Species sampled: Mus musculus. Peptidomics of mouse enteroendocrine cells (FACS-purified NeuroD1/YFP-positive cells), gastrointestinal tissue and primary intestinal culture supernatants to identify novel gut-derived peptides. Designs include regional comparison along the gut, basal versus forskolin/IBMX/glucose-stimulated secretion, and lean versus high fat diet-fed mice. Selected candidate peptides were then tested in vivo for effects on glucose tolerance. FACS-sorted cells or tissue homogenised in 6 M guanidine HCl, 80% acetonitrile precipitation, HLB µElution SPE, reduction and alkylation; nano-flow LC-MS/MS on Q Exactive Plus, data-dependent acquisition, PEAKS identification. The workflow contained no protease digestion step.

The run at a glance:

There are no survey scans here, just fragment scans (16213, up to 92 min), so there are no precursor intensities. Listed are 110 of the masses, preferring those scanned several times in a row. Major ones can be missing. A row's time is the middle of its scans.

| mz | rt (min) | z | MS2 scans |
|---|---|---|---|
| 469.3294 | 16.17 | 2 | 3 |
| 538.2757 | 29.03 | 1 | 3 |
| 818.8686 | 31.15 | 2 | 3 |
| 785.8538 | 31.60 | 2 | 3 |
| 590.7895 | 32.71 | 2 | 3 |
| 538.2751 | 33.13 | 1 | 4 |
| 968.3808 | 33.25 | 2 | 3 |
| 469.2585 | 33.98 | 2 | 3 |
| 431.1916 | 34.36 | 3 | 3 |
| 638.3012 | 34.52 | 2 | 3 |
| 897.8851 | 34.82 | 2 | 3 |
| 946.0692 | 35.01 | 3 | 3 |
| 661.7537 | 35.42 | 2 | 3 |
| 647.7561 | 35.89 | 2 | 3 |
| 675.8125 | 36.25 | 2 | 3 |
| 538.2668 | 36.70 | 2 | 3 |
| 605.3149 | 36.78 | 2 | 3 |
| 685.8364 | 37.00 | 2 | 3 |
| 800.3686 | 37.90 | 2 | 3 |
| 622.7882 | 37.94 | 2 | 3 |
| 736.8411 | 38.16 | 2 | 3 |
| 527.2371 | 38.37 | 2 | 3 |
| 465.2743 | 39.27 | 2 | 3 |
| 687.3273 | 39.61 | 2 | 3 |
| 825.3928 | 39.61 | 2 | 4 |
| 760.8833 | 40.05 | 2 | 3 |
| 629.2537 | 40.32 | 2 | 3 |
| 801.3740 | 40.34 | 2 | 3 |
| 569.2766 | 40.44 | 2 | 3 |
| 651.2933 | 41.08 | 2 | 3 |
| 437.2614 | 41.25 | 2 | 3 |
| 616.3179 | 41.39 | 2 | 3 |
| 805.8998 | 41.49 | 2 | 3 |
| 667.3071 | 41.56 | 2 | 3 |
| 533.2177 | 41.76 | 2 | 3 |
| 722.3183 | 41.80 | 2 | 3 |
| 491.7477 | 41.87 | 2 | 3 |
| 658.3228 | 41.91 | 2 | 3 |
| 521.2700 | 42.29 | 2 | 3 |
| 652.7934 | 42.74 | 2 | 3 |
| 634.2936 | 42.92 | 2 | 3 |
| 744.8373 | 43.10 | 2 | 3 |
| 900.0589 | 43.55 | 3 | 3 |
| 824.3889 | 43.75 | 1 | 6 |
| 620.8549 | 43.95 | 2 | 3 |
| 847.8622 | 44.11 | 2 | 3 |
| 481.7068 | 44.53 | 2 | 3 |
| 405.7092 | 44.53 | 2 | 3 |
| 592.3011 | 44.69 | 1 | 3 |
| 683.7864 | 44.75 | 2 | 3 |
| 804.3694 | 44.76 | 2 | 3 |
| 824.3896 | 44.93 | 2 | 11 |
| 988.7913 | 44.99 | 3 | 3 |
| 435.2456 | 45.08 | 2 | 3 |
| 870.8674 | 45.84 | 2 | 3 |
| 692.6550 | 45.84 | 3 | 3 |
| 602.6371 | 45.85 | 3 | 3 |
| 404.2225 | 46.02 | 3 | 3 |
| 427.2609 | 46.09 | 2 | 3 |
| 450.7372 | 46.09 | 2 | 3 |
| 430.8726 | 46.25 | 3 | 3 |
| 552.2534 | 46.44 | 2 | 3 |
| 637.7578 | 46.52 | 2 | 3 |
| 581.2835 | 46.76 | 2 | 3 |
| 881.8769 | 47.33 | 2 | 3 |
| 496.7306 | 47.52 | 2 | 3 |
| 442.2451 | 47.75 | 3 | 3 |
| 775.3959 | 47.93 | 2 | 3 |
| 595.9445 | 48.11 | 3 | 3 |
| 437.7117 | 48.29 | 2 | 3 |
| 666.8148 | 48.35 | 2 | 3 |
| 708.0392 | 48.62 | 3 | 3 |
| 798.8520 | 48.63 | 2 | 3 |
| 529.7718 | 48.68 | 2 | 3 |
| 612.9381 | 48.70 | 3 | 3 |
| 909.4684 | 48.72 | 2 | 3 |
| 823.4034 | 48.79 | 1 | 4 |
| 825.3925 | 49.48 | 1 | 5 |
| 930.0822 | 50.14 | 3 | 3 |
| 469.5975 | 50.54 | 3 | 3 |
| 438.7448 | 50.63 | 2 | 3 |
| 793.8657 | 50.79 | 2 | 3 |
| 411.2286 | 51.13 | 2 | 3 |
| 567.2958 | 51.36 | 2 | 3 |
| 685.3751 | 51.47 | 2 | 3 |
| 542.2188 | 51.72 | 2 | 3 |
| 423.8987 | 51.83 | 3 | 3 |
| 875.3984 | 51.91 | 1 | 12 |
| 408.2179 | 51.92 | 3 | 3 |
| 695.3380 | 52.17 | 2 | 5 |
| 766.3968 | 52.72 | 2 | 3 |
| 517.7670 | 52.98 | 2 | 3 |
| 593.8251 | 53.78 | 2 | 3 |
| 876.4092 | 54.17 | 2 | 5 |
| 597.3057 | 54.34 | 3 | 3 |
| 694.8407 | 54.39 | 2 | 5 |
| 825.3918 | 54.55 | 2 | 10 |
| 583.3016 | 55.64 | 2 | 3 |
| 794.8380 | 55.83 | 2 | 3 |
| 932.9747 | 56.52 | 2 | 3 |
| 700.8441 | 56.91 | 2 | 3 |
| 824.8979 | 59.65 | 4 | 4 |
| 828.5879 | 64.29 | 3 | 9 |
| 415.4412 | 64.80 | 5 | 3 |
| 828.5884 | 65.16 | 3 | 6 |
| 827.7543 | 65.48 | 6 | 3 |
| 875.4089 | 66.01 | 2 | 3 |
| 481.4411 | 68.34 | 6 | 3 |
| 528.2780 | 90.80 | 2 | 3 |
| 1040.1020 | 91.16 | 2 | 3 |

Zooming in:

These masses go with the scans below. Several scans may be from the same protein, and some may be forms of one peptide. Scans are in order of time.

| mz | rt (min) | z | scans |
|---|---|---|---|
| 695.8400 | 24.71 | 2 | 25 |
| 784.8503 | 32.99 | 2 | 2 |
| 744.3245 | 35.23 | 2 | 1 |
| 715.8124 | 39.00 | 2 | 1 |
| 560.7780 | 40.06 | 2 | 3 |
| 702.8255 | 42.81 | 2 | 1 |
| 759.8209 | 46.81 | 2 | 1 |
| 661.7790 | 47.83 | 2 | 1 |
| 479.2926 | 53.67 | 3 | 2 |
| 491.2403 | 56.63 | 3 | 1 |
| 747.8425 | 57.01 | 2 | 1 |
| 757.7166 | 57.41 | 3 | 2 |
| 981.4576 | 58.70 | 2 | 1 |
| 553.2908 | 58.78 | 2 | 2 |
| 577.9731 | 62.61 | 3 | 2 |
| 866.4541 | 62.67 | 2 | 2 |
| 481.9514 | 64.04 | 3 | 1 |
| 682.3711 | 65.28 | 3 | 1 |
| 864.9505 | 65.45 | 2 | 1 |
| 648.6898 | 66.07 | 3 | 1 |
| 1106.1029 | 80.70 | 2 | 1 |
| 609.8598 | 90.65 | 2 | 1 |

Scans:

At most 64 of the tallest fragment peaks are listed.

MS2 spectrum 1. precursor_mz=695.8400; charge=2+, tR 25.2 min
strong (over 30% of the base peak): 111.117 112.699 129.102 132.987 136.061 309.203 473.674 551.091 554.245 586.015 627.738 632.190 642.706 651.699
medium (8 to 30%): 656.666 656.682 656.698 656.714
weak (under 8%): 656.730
ID: KALGC[Carbamidomethyl]HAVVGYSE [60%]; or another sequence or form [40%]
Ions assigned:
554.245  y5

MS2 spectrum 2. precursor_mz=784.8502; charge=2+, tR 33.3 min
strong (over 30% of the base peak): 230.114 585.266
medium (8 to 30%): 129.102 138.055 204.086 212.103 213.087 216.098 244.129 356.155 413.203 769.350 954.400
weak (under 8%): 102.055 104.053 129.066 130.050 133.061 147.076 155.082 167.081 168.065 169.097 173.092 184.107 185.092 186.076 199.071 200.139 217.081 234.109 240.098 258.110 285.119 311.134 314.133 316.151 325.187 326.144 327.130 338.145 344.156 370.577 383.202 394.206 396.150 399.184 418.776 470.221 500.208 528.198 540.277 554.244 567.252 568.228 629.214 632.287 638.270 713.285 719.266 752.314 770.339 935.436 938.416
ID: TNPNLSGQGDPGSNPN [90%]
Ions assigned:
133.061  y1
199.071  b2-NH3
212.103  y2-H2O
213.087  y2-NH3
216.098  b2
230.114  y2
325.187  int PNL
326.144  y3-H2O
327.130  y3-NH3
344.156  y3
356.155  int PGSN
540.277  b5
567.252  y6-H2O
585.266  y6

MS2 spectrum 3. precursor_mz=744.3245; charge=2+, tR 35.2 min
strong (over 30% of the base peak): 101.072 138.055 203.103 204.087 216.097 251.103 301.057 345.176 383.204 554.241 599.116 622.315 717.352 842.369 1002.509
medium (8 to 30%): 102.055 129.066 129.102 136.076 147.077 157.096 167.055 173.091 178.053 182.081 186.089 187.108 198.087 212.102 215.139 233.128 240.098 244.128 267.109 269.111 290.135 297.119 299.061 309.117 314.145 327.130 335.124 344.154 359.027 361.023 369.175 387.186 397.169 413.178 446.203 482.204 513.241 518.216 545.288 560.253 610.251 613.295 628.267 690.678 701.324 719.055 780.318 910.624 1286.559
ID: SQQSSQPYGQQSY [99%]
Ions assigned:
101.072  Q immonium
136.076  Y immonium
182.081  y1
198.087  b2-H2O
216.097  b2
251.103  y2-H2O
269.111  y2
314.145  int GQQ
327.130  b3-NH3
344.154  b3
397.169  y3
413.178  b4-H2O
446.203  int QPYG
518.216  b5
628.267  b6-H2O
842.369  y7

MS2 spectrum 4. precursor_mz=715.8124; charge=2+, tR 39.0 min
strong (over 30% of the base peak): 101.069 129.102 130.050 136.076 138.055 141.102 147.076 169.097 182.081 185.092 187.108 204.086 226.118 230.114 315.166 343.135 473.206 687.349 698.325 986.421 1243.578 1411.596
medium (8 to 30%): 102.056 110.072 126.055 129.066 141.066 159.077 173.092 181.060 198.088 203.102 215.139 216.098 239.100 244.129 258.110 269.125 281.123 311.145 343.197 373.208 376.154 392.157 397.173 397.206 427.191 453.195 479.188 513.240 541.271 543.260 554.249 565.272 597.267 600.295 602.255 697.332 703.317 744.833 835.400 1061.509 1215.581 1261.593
ID: GTQSAPQGYGSTGGY [90%]
Ions assigned:
136.076  Y immonium
141.066  b2-H2O
159.077  b2
182.081  y1
239.100  y2
269.125  b3-H2O
397.173  y4
427.191  b5-H2O
986.421  y10

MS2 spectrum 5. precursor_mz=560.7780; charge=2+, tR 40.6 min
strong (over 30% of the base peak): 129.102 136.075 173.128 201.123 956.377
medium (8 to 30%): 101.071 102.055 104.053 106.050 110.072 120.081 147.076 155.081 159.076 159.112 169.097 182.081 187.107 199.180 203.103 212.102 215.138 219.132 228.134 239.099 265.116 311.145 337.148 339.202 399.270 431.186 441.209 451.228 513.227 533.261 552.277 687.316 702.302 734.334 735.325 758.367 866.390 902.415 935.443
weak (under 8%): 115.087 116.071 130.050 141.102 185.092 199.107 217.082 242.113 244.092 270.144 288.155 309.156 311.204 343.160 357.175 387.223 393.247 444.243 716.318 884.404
ID: SLSSSSQGPALS [99%]
Ions assigned:
101.071  Q immonium
106.050  y1
173.128  a2
201.123  b2
219.132  y2
270.144  b3-H2O
288.155  b3
339.202  int GPAL
357.175  b4-H2O
387.223  y4
444.243  y5
716.318  b8-H2O
734.334  b8
884.404  b10-H2O
902.415  b10

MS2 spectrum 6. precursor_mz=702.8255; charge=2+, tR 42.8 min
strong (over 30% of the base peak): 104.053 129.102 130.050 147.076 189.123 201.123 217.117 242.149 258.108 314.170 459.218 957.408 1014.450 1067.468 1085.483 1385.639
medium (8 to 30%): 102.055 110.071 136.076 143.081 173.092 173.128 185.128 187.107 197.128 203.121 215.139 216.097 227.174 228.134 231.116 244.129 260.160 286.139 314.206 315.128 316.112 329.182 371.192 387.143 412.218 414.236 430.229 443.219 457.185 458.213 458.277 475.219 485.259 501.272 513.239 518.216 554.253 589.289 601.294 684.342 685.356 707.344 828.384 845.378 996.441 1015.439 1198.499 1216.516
ID: AAVGGSAGEQEGAMVA [99%]
Ions assigned:
102.055  E immonium
104.053  M immonium
143.081  b2
189.123  y2
216.097  int GSA
228.134  int AVG
242.149  b3
258.108  int AGE
315.128  int GEQ
443.219  b6
828.384  b10
957.408  b11
996.441  b12-H2O
1014.450  b12
1067.468  b13-H2O
1085.483  b13
1198.499  b14-H2O
1216.516  b14

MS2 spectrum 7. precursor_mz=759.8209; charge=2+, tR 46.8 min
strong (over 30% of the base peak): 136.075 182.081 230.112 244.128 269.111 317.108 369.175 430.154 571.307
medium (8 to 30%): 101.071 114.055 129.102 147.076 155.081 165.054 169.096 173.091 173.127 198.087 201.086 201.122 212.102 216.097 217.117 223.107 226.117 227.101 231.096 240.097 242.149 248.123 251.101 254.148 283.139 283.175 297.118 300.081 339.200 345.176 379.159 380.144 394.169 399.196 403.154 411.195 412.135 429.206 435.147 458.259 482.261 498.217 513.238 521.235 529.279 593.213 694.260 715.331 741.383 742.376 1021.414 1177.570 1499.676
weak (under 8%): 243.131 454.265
ID: [Acetyl]-ASNDYTQQATQSY [99%]
Ions assigned:
101.071  Q immonium
114.055  b1
136.075  Y immonium
173.091  a2
182.081  y1
201.086  b2
251.101  y2-H2O
269.111  y2
297.118  b3-H2O
317.108  int SND
379.159  y3-H2O
380.144  y3-NH3
429.206  int TQQA
430.154  b4
498.217  y4
521.235  int YTQQ
593.213  b5
694.260  b6
1021.414  b9

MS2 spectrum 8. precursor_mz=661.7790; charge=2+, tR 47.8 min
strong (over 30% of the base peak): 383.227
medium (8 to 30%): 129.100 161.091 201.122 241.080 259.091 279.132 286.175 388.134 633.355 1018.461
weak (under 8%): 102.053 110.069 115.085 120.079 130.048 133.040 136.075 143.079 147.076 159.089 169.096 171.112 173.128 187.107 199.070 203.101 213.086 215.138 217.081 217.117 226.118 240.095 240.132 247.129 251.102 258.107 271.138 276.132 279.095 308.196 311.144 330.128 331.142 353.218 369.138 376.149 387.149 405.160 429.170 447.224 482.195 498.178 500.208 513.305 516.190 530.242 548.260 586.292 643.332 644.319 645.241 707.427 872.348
ID: [Acetyl]-SEEQFGGDGAAAAA [90%]
Ions assigned:
102.053  a1
120.079  F immonium
130.048  b1
143.079  y2-H2O
161.091  y2
241.080  b2-H2O
259.091  b2
388.134  b3
498.178  b4-H2O
516.190  b4
645.241  b5-H2O

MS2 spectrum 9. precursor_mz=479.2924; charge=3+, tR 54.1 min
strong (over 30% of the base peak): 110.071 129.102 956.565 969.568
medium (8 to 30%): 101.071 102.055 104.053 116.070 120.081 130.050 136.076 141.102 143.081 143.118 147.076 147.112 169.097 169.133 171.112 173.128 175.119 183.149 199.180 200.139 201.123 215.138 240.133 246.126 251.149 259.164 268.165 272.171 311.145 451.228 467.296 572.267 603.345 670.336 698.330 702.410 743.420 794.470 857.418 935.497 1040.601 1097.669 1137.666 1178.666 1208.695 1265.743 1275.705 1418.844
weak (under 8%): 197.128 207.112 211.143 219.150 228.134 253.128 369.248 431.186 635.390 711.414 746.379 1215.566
ID: KVAPAPAVVKKQEA [99%]
Ions assigned:
101.071  Q immonium
102.055  E immonium
141.102  b3-H2O(2+)
211.143  b2-NH3
467.296  b5
603.345  y5
635.390  b7
702.410  y6
969.568  y9
1040.601  y10
1137.666  y11
1208.695  y12

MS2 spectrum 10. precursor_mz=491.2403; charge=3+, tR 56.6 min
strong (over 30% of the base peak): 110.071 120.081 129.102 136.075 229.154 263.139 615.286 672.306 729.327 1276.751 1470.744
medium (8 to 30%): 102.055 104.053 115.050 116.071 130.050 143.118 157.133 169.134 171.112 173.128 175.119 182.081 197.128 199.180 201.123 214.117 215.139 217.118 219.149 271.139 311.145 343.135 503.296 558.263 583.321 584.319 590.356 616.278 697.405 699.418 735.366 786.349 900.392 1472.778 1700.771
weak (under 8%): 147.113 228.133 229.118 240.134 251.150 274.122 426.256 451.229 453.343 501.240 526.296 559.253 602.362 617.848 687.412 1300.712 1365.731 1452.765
ID: VKMAAAGGGGGGGRYY [99%]
Ions assigned:
104.053  M immonium
136.075  Y immonium
182.081  y1
214.117  int AAA
271.139  int AAAG
274.122  int MAA
501.240  y3
558.263  y4
615.286  y5
672.306  y6
729.327  y7
786.349  y8
900.392  y10

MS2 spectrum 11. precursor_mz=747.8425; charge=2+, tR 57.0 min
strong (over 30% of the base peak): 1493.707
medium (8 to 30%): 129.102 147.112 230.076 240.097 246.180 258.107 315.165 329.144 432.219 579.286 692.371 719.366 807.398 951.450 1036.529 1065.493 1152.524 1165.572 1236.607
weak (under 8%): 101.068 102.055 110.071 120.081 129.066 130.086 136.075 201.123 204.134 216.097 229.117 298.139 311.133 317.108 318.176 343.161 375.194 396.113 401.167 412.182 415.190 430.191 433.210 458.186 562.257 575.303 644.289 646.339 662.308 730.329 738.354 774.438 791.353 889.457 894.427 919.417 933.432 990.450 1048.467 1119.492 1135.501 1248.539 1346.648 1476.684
ID: GGDLSNGSDLFGGNGK [99%]
Ions assigned:
120.081  F immonium
129.102  y1-H2O
130.086  y1-NH3
147.112  y1
204.134  y2
230.076  b3
315.165  a4
318.176  y3
343.161  b4
375.194  y4
412.182  b5-H2O
415.190  y5-NH3
430.191  b5
432.219  y5
433.210  int DLFG
562.257  y6-NH3
579.286  y6
692.371  y7
807.398  y8
894.427  y9
933.432  y10-H2O
951.450  y10
1048.467  y11-NH3
1065.493  y11
1135.501  y12-NH3
1152.524  y12

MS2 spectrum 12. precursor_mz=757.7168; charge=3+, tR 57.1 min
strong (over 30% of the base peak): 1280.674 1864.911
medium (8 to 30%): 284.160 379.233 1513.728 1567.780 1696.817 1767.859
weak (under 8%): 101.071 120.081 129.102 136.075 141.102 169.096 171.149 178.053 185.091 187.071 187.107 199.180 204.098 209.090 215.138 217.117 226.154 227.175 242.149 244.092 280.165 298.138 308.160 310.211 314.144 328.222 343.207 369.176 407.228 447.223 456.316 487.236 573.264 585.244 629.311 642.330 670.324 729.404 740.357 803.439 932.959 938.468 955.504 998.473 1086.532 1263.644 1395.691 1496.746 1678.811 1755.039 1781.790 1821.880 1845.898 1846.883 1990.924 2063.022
ID: [Gln->pyro-Glu]-QPVVPAEATDPVEQRAQEAPR [99%]
Ions assigned:
101.071  Q immonium
141.102  int PA-CO
169.096  int PA
209.090  b2
280.165  a3
298.138  int PAE
308.160  b3
343.207  y3
369.176  int PAEA
379.233  a4
407.228  b4
740.357  y13-NH3(2+)
932.959  y17(2+)
938.468  y8-NH3
955.504  y8
1263.644  y11-NH3
1280.674  y11
1395.691  y12
1496.746  y13
1567.780  y14
1678.811  y15-H2O
1696.817  y15
1767.859  y16
1846.883  y17-H2O
1864.911  y17

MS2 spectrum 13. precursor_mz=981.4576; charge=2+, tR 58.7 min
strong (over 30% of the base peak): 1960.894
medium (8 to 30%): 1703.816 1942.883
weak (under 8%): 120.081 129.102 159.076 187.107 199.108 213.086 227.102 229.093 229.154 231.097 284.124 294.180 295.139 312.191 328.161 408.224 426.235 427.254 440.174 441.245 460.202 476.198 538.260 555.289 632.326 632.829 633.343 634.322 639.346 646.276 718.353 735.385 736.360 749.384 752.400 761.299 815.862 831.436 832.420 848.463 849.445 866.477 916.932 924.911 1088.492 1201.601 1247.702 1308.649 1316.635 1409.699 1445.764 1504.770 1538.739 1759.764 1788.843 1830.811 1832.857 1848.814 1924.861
ID: EGSRTDDEVVQREEEAI [90%]
Ions assigned:
159.076  a2
646.276  b6
761.299  b7
815.862  b14(2+)
916.932  y16(2+)
1088.492  b10
1201.601  y10
1316.635  y11
1759.764  b15
1830.811  b16
1832.857  y16

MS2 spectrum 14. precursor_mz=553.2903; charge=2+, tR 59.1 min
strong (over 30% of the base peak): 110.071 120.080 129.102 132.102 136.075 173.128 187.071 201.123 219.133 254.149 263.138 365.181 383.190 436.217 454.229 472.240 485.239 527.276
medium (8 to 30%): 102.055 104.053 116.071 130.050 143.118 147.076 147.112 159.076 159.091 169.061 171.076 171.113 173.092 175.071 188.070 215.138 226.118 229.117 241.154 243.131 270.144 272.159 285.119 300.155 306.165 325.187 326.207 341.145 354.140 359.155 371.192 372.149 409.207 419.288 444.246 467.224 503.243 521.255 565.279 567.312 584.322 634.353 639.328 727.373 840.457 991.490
ID: EGITAIGGTSSI [99%]
Ions assigned:
102.055  a1
132.102  y1
159.076  a2
169.061  b2-H2O
187.071  b2
201.123  y2-H2O
219.133  y2
272.159  a3
300.155  b3
306.165  y3
383.190  b4-H2O
444.246  a5
454.229  b5-H2O
472.240  b5
503.243  y6-H2O
521.255  y6
567.312  b6-H2O

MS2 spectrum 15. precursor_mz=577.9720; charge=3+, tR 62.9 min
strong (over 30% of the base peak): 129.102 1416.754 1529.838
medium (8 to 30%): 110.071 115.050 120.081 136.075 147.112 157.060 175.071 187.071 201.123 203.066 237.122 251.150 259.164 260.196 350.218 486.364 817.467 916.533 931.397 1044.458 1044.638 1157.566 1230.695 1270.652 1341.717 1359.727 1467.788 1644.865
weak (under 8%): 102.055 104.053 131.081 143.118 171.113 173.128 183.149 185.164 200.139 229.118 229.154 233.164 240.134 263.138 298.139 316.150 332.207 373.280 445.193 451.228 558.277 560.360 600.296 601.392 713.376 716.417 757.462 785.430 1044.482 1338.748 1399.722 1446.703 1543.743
ID: SDLGEGEKVTDDIIIK [99%]
Ions assigned:
102.055  E immonium
129.102  y1-H2O
143.118  int LG-CO
147.112  y1
171.113  int LG
173.128  int VT-CO
175.071  a2
187.071  int GE
201.123  int VT
203.066  b2
229.118  int DL
260.196  y2
298.139  b3-H2O
316.150  b3
373.280  y3
445.193  int TDDI
486.364  y4
601.392  y5
716.417  y6
817.467  y7
916.533  y8
1230.695  y11
1341.717  y12-H2O
1359.727  y12
1399.722  y13-NH3
1416.754  y13
1529.838  y14
1644.865  y15

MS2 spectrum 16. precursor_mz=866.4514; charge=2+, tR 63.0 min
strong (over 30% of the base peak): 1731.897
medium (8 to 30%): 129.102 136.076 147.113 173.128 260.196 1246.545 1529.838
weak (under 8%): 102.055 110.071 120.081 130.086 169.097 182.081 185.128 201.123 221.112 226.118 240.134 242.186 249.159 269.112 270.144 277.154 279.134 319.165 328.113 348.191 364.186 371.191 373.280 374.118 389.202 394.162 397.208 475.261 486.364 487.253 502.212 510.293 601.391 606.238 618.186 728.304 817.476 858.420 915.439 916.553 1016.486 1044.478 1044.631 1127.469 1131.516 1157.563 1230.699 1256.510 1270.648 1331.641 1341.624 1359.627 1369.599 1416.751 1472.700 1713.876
Same neutral mass as scan 15, in a different charge state and at about the same time. Recurring here: that scan's y1, y2, y3, y4, y5, y11, y13 and y14.
ID: SDLGEGEKVTDDIIIK [99%]
Ions assigned:
102.055  E immonium
129.102  y1-H2O
130.086  y1-NH3
147.113  y1
242.186  y2-H2O
260.196  y2
373.280  y3
486.364  y4
502.212  b5
601.391  y5
915.439  b9
1016.486  b10
1044.631  y9
1131.516  b11
1230.699  y11
1246.545  b12
1341.624  b13-H2O
1359.627  b13
1416.751  y13
1472.700  b14
1529.838  y14
1731.897  prec

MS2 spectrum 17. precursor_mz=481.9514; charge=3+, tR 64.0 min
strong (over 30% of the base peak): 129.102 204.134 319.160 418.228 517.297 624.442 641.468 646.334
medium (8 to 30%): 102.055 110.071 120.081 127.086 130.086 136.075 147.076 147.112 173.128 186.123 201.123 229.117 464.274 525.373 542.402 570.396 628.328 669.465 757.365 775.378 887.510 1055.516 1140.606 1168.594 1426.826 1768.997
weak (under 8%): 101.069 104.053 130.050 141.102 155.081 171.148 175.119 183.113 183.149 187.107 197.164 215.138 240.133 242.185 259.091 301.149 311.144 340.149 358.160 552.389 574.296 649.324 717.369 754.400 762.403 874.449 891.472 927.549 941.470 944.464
ID: KIKTVVEEVVDGK [99%]
Ions assigned:
102.055  E immonium
129.102  y1-H2O
130.086  y1-NH3
147.112  y1
186.123  y2-H2O
187.107  y2-NH3
204.134  y2
242.185  b2
301.149  y3-H2O
319.160  y3
340.149  int VEE-H2O
358.160  int VEE
418.228  y4
464.274  b8(2+)
517.297  y5
542.402  a5
552.389  b5-H2O
570.396  b5
628.328  y6-H2O
641.468  a6
646.334  y6
669.465  b6
757.365  y7-H2O
775.378  y7
874.449  y8
927.549  b8

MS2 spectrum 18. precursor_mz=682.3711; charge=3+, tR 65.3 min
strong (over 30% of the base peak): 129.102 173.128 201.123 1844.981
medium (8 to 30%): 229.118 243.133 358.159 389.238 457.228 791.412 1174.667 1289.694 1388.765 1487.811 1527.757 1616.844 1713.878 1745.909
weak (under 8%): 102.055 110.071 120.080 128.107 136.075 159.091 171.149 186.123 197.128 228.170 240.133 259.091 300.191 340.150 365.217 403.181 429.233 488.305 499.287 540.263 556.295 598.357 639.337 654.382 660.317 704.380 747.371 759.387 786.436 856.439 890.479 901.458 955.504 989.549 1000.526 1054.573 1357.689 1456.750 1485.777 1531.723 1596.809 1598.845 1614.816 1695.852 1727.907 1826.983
ID: TVVEEVVDGKVVSSEVKEI [99%]
Ions assigned:
102.055  E immonium
173.128  a2
186.123  int GK
201.123  b2
228.170  int KV
229.118  int VE
243.133  y2-H2O
259.091  int EE
300.191  b3
340.150  int VEE-H2O
358.159  int VEE
389.238  y3
403.181  int VSSE
429.233  b4
457.228  int VVEE
488.305  y4
540.263  b5-H2O
639.337  b6-H2O
704.380  y6
791.412  y7
890.479  y8
989.549  y9
1174.667  y11
1289.694  y12
1388.765  y13
1598.845  y15-H2O
1727.907  y16-H2O
1745.909  y16
1826.983  y17-H2O
1844.981  y17

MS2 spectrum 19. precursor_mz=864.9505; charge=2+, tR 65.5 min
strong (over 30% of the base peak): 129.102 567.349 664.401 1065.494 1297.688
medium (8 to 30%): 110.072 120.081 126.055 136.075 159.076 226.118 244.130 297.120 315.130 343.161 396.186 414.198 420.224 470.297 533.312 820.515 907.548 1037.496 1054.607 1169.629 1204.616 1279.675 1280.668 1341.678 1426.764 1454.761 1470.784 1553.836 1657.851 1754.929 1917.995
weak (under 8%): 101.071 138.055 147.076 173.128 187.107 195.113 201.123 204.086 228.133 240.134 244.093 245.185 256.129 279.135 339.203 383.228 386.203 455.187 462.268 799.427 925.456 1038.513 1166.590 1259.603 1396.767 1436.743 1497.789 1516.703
ID: ASSSVQDFSRPPPQLL [99%]
Ions assigned:
101.071  Q immonium
120.081  F immonium
159.076  b2
187.107  int SV
195.113  int PP
226.118  int PQ
228.133  int VQ
244.093  int QD
245.185  y2
315.130  b4-H2O
339.203  int PQL
343.161  int VQD
414.198  b5-H2O
420.224  int PPPQ
470.297  y4
567.349  y5
664.401  y6
1037.496  a10
1054.607  y9
1065.494  b10
1169.629  y10
1259.603  b12
1279.675  y11-H2O
1280.668  y11-NH3
1297.688  y11
1396.767  y12
1657.851  y15

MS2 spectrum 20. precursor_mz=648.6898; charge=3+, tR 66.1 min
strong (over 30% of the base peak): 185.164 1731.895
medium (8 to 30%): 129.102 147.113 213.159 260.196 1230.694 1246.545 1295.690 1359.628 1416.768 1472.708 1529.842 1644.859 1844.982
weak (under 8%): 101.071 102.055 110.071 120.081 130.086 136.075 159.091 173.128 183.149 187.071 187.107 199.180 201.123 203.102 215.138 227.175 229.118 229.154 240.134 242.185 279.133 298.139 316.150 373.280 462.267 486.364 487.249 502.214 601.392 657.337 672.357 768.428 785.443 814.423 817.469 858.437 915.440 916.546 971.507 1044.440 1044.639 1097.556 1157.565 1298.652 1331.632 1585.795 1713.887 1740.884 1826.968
Against scan 15, this peptide measures about 212.15 Da heavier. The peaks in common include that scan's y3, y4, y5, y7, y11, y13, y14 and y15.
ID: VLSDLGEGEKVTDDIIIK [99%]
Ions assigned:
102.055  E immonium
129.102  y1-H2O
130.086  y1-NH3
147.113  y1
173.128  int LS-CO
185.164  a2
187.071  int GE
199.180  int II-CO
201.123  int LS
213.159  b2
227.175  int II
229.118  int DL
242.185  y2-H2O
260.196  y2
298.139  int LSD-H2O
316.150  int LSD
373.280  y3
486.364  y4
601.392  y5
814.423  y15-NH3(2+)
817.469  y7
1044.639  y9
1230.694  y11
1416.768  y13
1529.842  y14
1644.859  y15
1713.887  y16-H2O
1731.895  y16
1826.968  y17-H2O
1844.982  y17

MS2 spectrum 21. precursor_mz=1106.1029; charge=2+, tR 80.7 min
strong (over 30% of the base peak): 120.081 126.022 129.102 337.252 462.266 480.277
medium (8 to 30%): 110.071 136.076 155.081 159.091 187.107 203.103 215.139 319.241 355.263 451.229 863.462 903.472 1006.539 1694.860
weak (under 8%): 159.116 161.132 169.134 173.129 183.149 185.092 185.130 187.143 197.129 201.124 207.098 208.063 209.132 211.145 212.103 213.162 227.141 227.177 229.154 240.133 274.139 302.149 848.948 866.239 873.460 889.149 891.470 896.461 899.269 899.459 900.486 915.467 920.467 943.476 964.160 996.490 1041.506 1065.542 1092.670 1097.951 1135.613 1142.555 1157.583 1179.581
ID: no peptide assigned

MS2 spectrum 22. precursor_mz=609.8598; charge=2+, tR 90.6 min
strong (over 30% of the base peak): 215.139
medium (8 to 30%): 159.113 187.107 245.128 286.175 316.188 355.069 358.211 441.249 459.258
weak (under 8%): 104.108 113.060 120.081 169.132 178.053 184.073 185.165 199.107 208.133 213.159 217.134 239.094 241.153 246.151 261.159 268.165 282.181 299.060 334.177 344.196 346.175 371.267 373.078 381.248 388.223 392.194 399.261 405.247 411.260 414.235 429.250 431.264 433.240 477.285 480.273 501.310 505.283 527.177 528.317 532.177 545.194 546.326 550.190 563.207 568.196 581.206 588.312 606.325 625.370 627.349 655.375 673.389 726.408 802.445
ID: SVVLFPFLTPV [99%]
Ions assigned:
120.081  F immonium
159.113  a2
185.165  int VL-CO
187.107  b2
199.107  int TP
213.159  int VL
215.139  y2
217.134  int FP-CO
245.128  int FP
261.159  int LF
268.165  b3-H2O
286.175  b3
316.188  y3
358.211  int LFP
371.267  a4
381.248  b4-H2O
392.194  int FPF
399.261  b4
411.260  y4-H2O
459.258  int PFLT
505.283  int LFPF
528.317  b5-H2O
546.326  b5
625.370  b6-H2O
655.375  y6-H2O
673.389  y6
802.445  y7-H2O

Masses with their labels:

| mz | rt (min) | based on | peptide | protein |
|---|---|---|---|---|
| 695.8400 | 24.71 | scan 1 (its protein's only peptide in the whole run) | KALGC[Carbamidomethyl]HAVVGYSE (uncertain) | C2cd5, if the peptide is right (rests on one peptide) |
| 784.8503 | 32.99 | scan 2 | TNPNLSGQGDPGSNPN | Hnrnpl |
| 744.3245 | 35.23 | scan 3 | SQQSSQPYGQQSY | Fus |
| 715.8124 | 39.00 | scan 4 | GTQSAPQGYGSTGGY | Fus |
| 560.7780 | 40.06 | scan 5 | SLSSSSQGPALS | Krt20 (or a close relative) |
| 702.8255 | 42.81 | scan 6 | AAVGGSAGEQEGAMVA | Hnrnpd |
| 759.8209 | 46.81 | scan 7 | [Acetyl]-ASNDYTQQATQSY | Fus |
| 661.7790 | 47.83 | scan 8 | [Acetyl]-SEEQFGGDGAAAAA | Hnrnpd |
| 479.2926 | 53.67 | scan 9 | KVAPAPAVVKKQEA | Rpl7a |
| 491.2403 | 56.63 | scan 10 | VKMAAAGGGGGGGRYY | Hnrnpl |
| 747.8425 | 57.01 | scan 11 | GGDLSNGSDLFGGNGK | Krt20 (or a close relative) |
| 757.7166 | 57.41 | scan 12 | [Gln->pyro-Glu]-QPVVPAEATDPVEQRAQEAPR | Cck |
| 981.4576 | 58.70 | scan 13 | EGSRTDDEVVQREEEAI | Hsp90b1 |
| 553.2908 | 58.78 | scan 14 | EGITAIGGTSSI | Pls1 |
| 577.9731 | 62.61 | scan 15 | SDLGEGEKVTDDIIIK | Pls1 |
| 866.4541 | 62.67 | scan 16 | SDLGEGEKVTDDIIIK | Pls1 |
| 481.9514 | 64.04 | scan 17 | KIKTVVEEVVDGK | Krt20 (or a close relative) |
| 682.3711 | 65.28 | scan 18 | TVVEEVVDGKVVSSEVKEI | Krt20 (or a close relative) |
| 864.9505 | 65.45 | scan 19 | ASSSVQDFSRPPPQLL | Lmo7 |
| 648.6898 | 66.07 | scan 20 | VLSDLGEGEKVTDDIIIK | Pls1 |
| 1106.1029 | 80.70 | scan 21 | unassigned | - |
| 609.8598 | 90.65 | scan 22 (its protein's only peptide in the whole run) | SVVLFPFLTPV | Cyp3a11 (or a close relative) (rests on one peptide) |

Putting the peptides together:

- Scans 2 and 10: 2 peptides of Heterogeneous nuclear ribonucleoprotein L (Hnrnpl, Q8R081). These scans cover residues 33-48 and 283-298 of its 586 residues.
- Scans 3, 4 and 7: 3 peptides of RNA-binding protein FUS (Fus, P56959). These scans cover residues 2-14, 26-38 and 68-82 of its 518 residues.
- Scans 5, 11, 17 and 18: 4 peptides of Keratin, type I cytoskeletal 20 (Krt20, Q9D312). These scans cover residues 11-22, 63-78 and 406-427 of its 431 residues.
- Scans 6 and 8: 2 peptides of Heterogeneous nuclear ribonucleoprotein D0 (Hnrnpd, Q60668). These scans cover residues 2-15 and 17-32 of its 355 residues.
- Scans 14, 15, 16 and 20: 3 peptides of Plastin-1 (Pls1, Q3V0K9). These scans cover residues 100-111 and 508-525 of its 630 residues.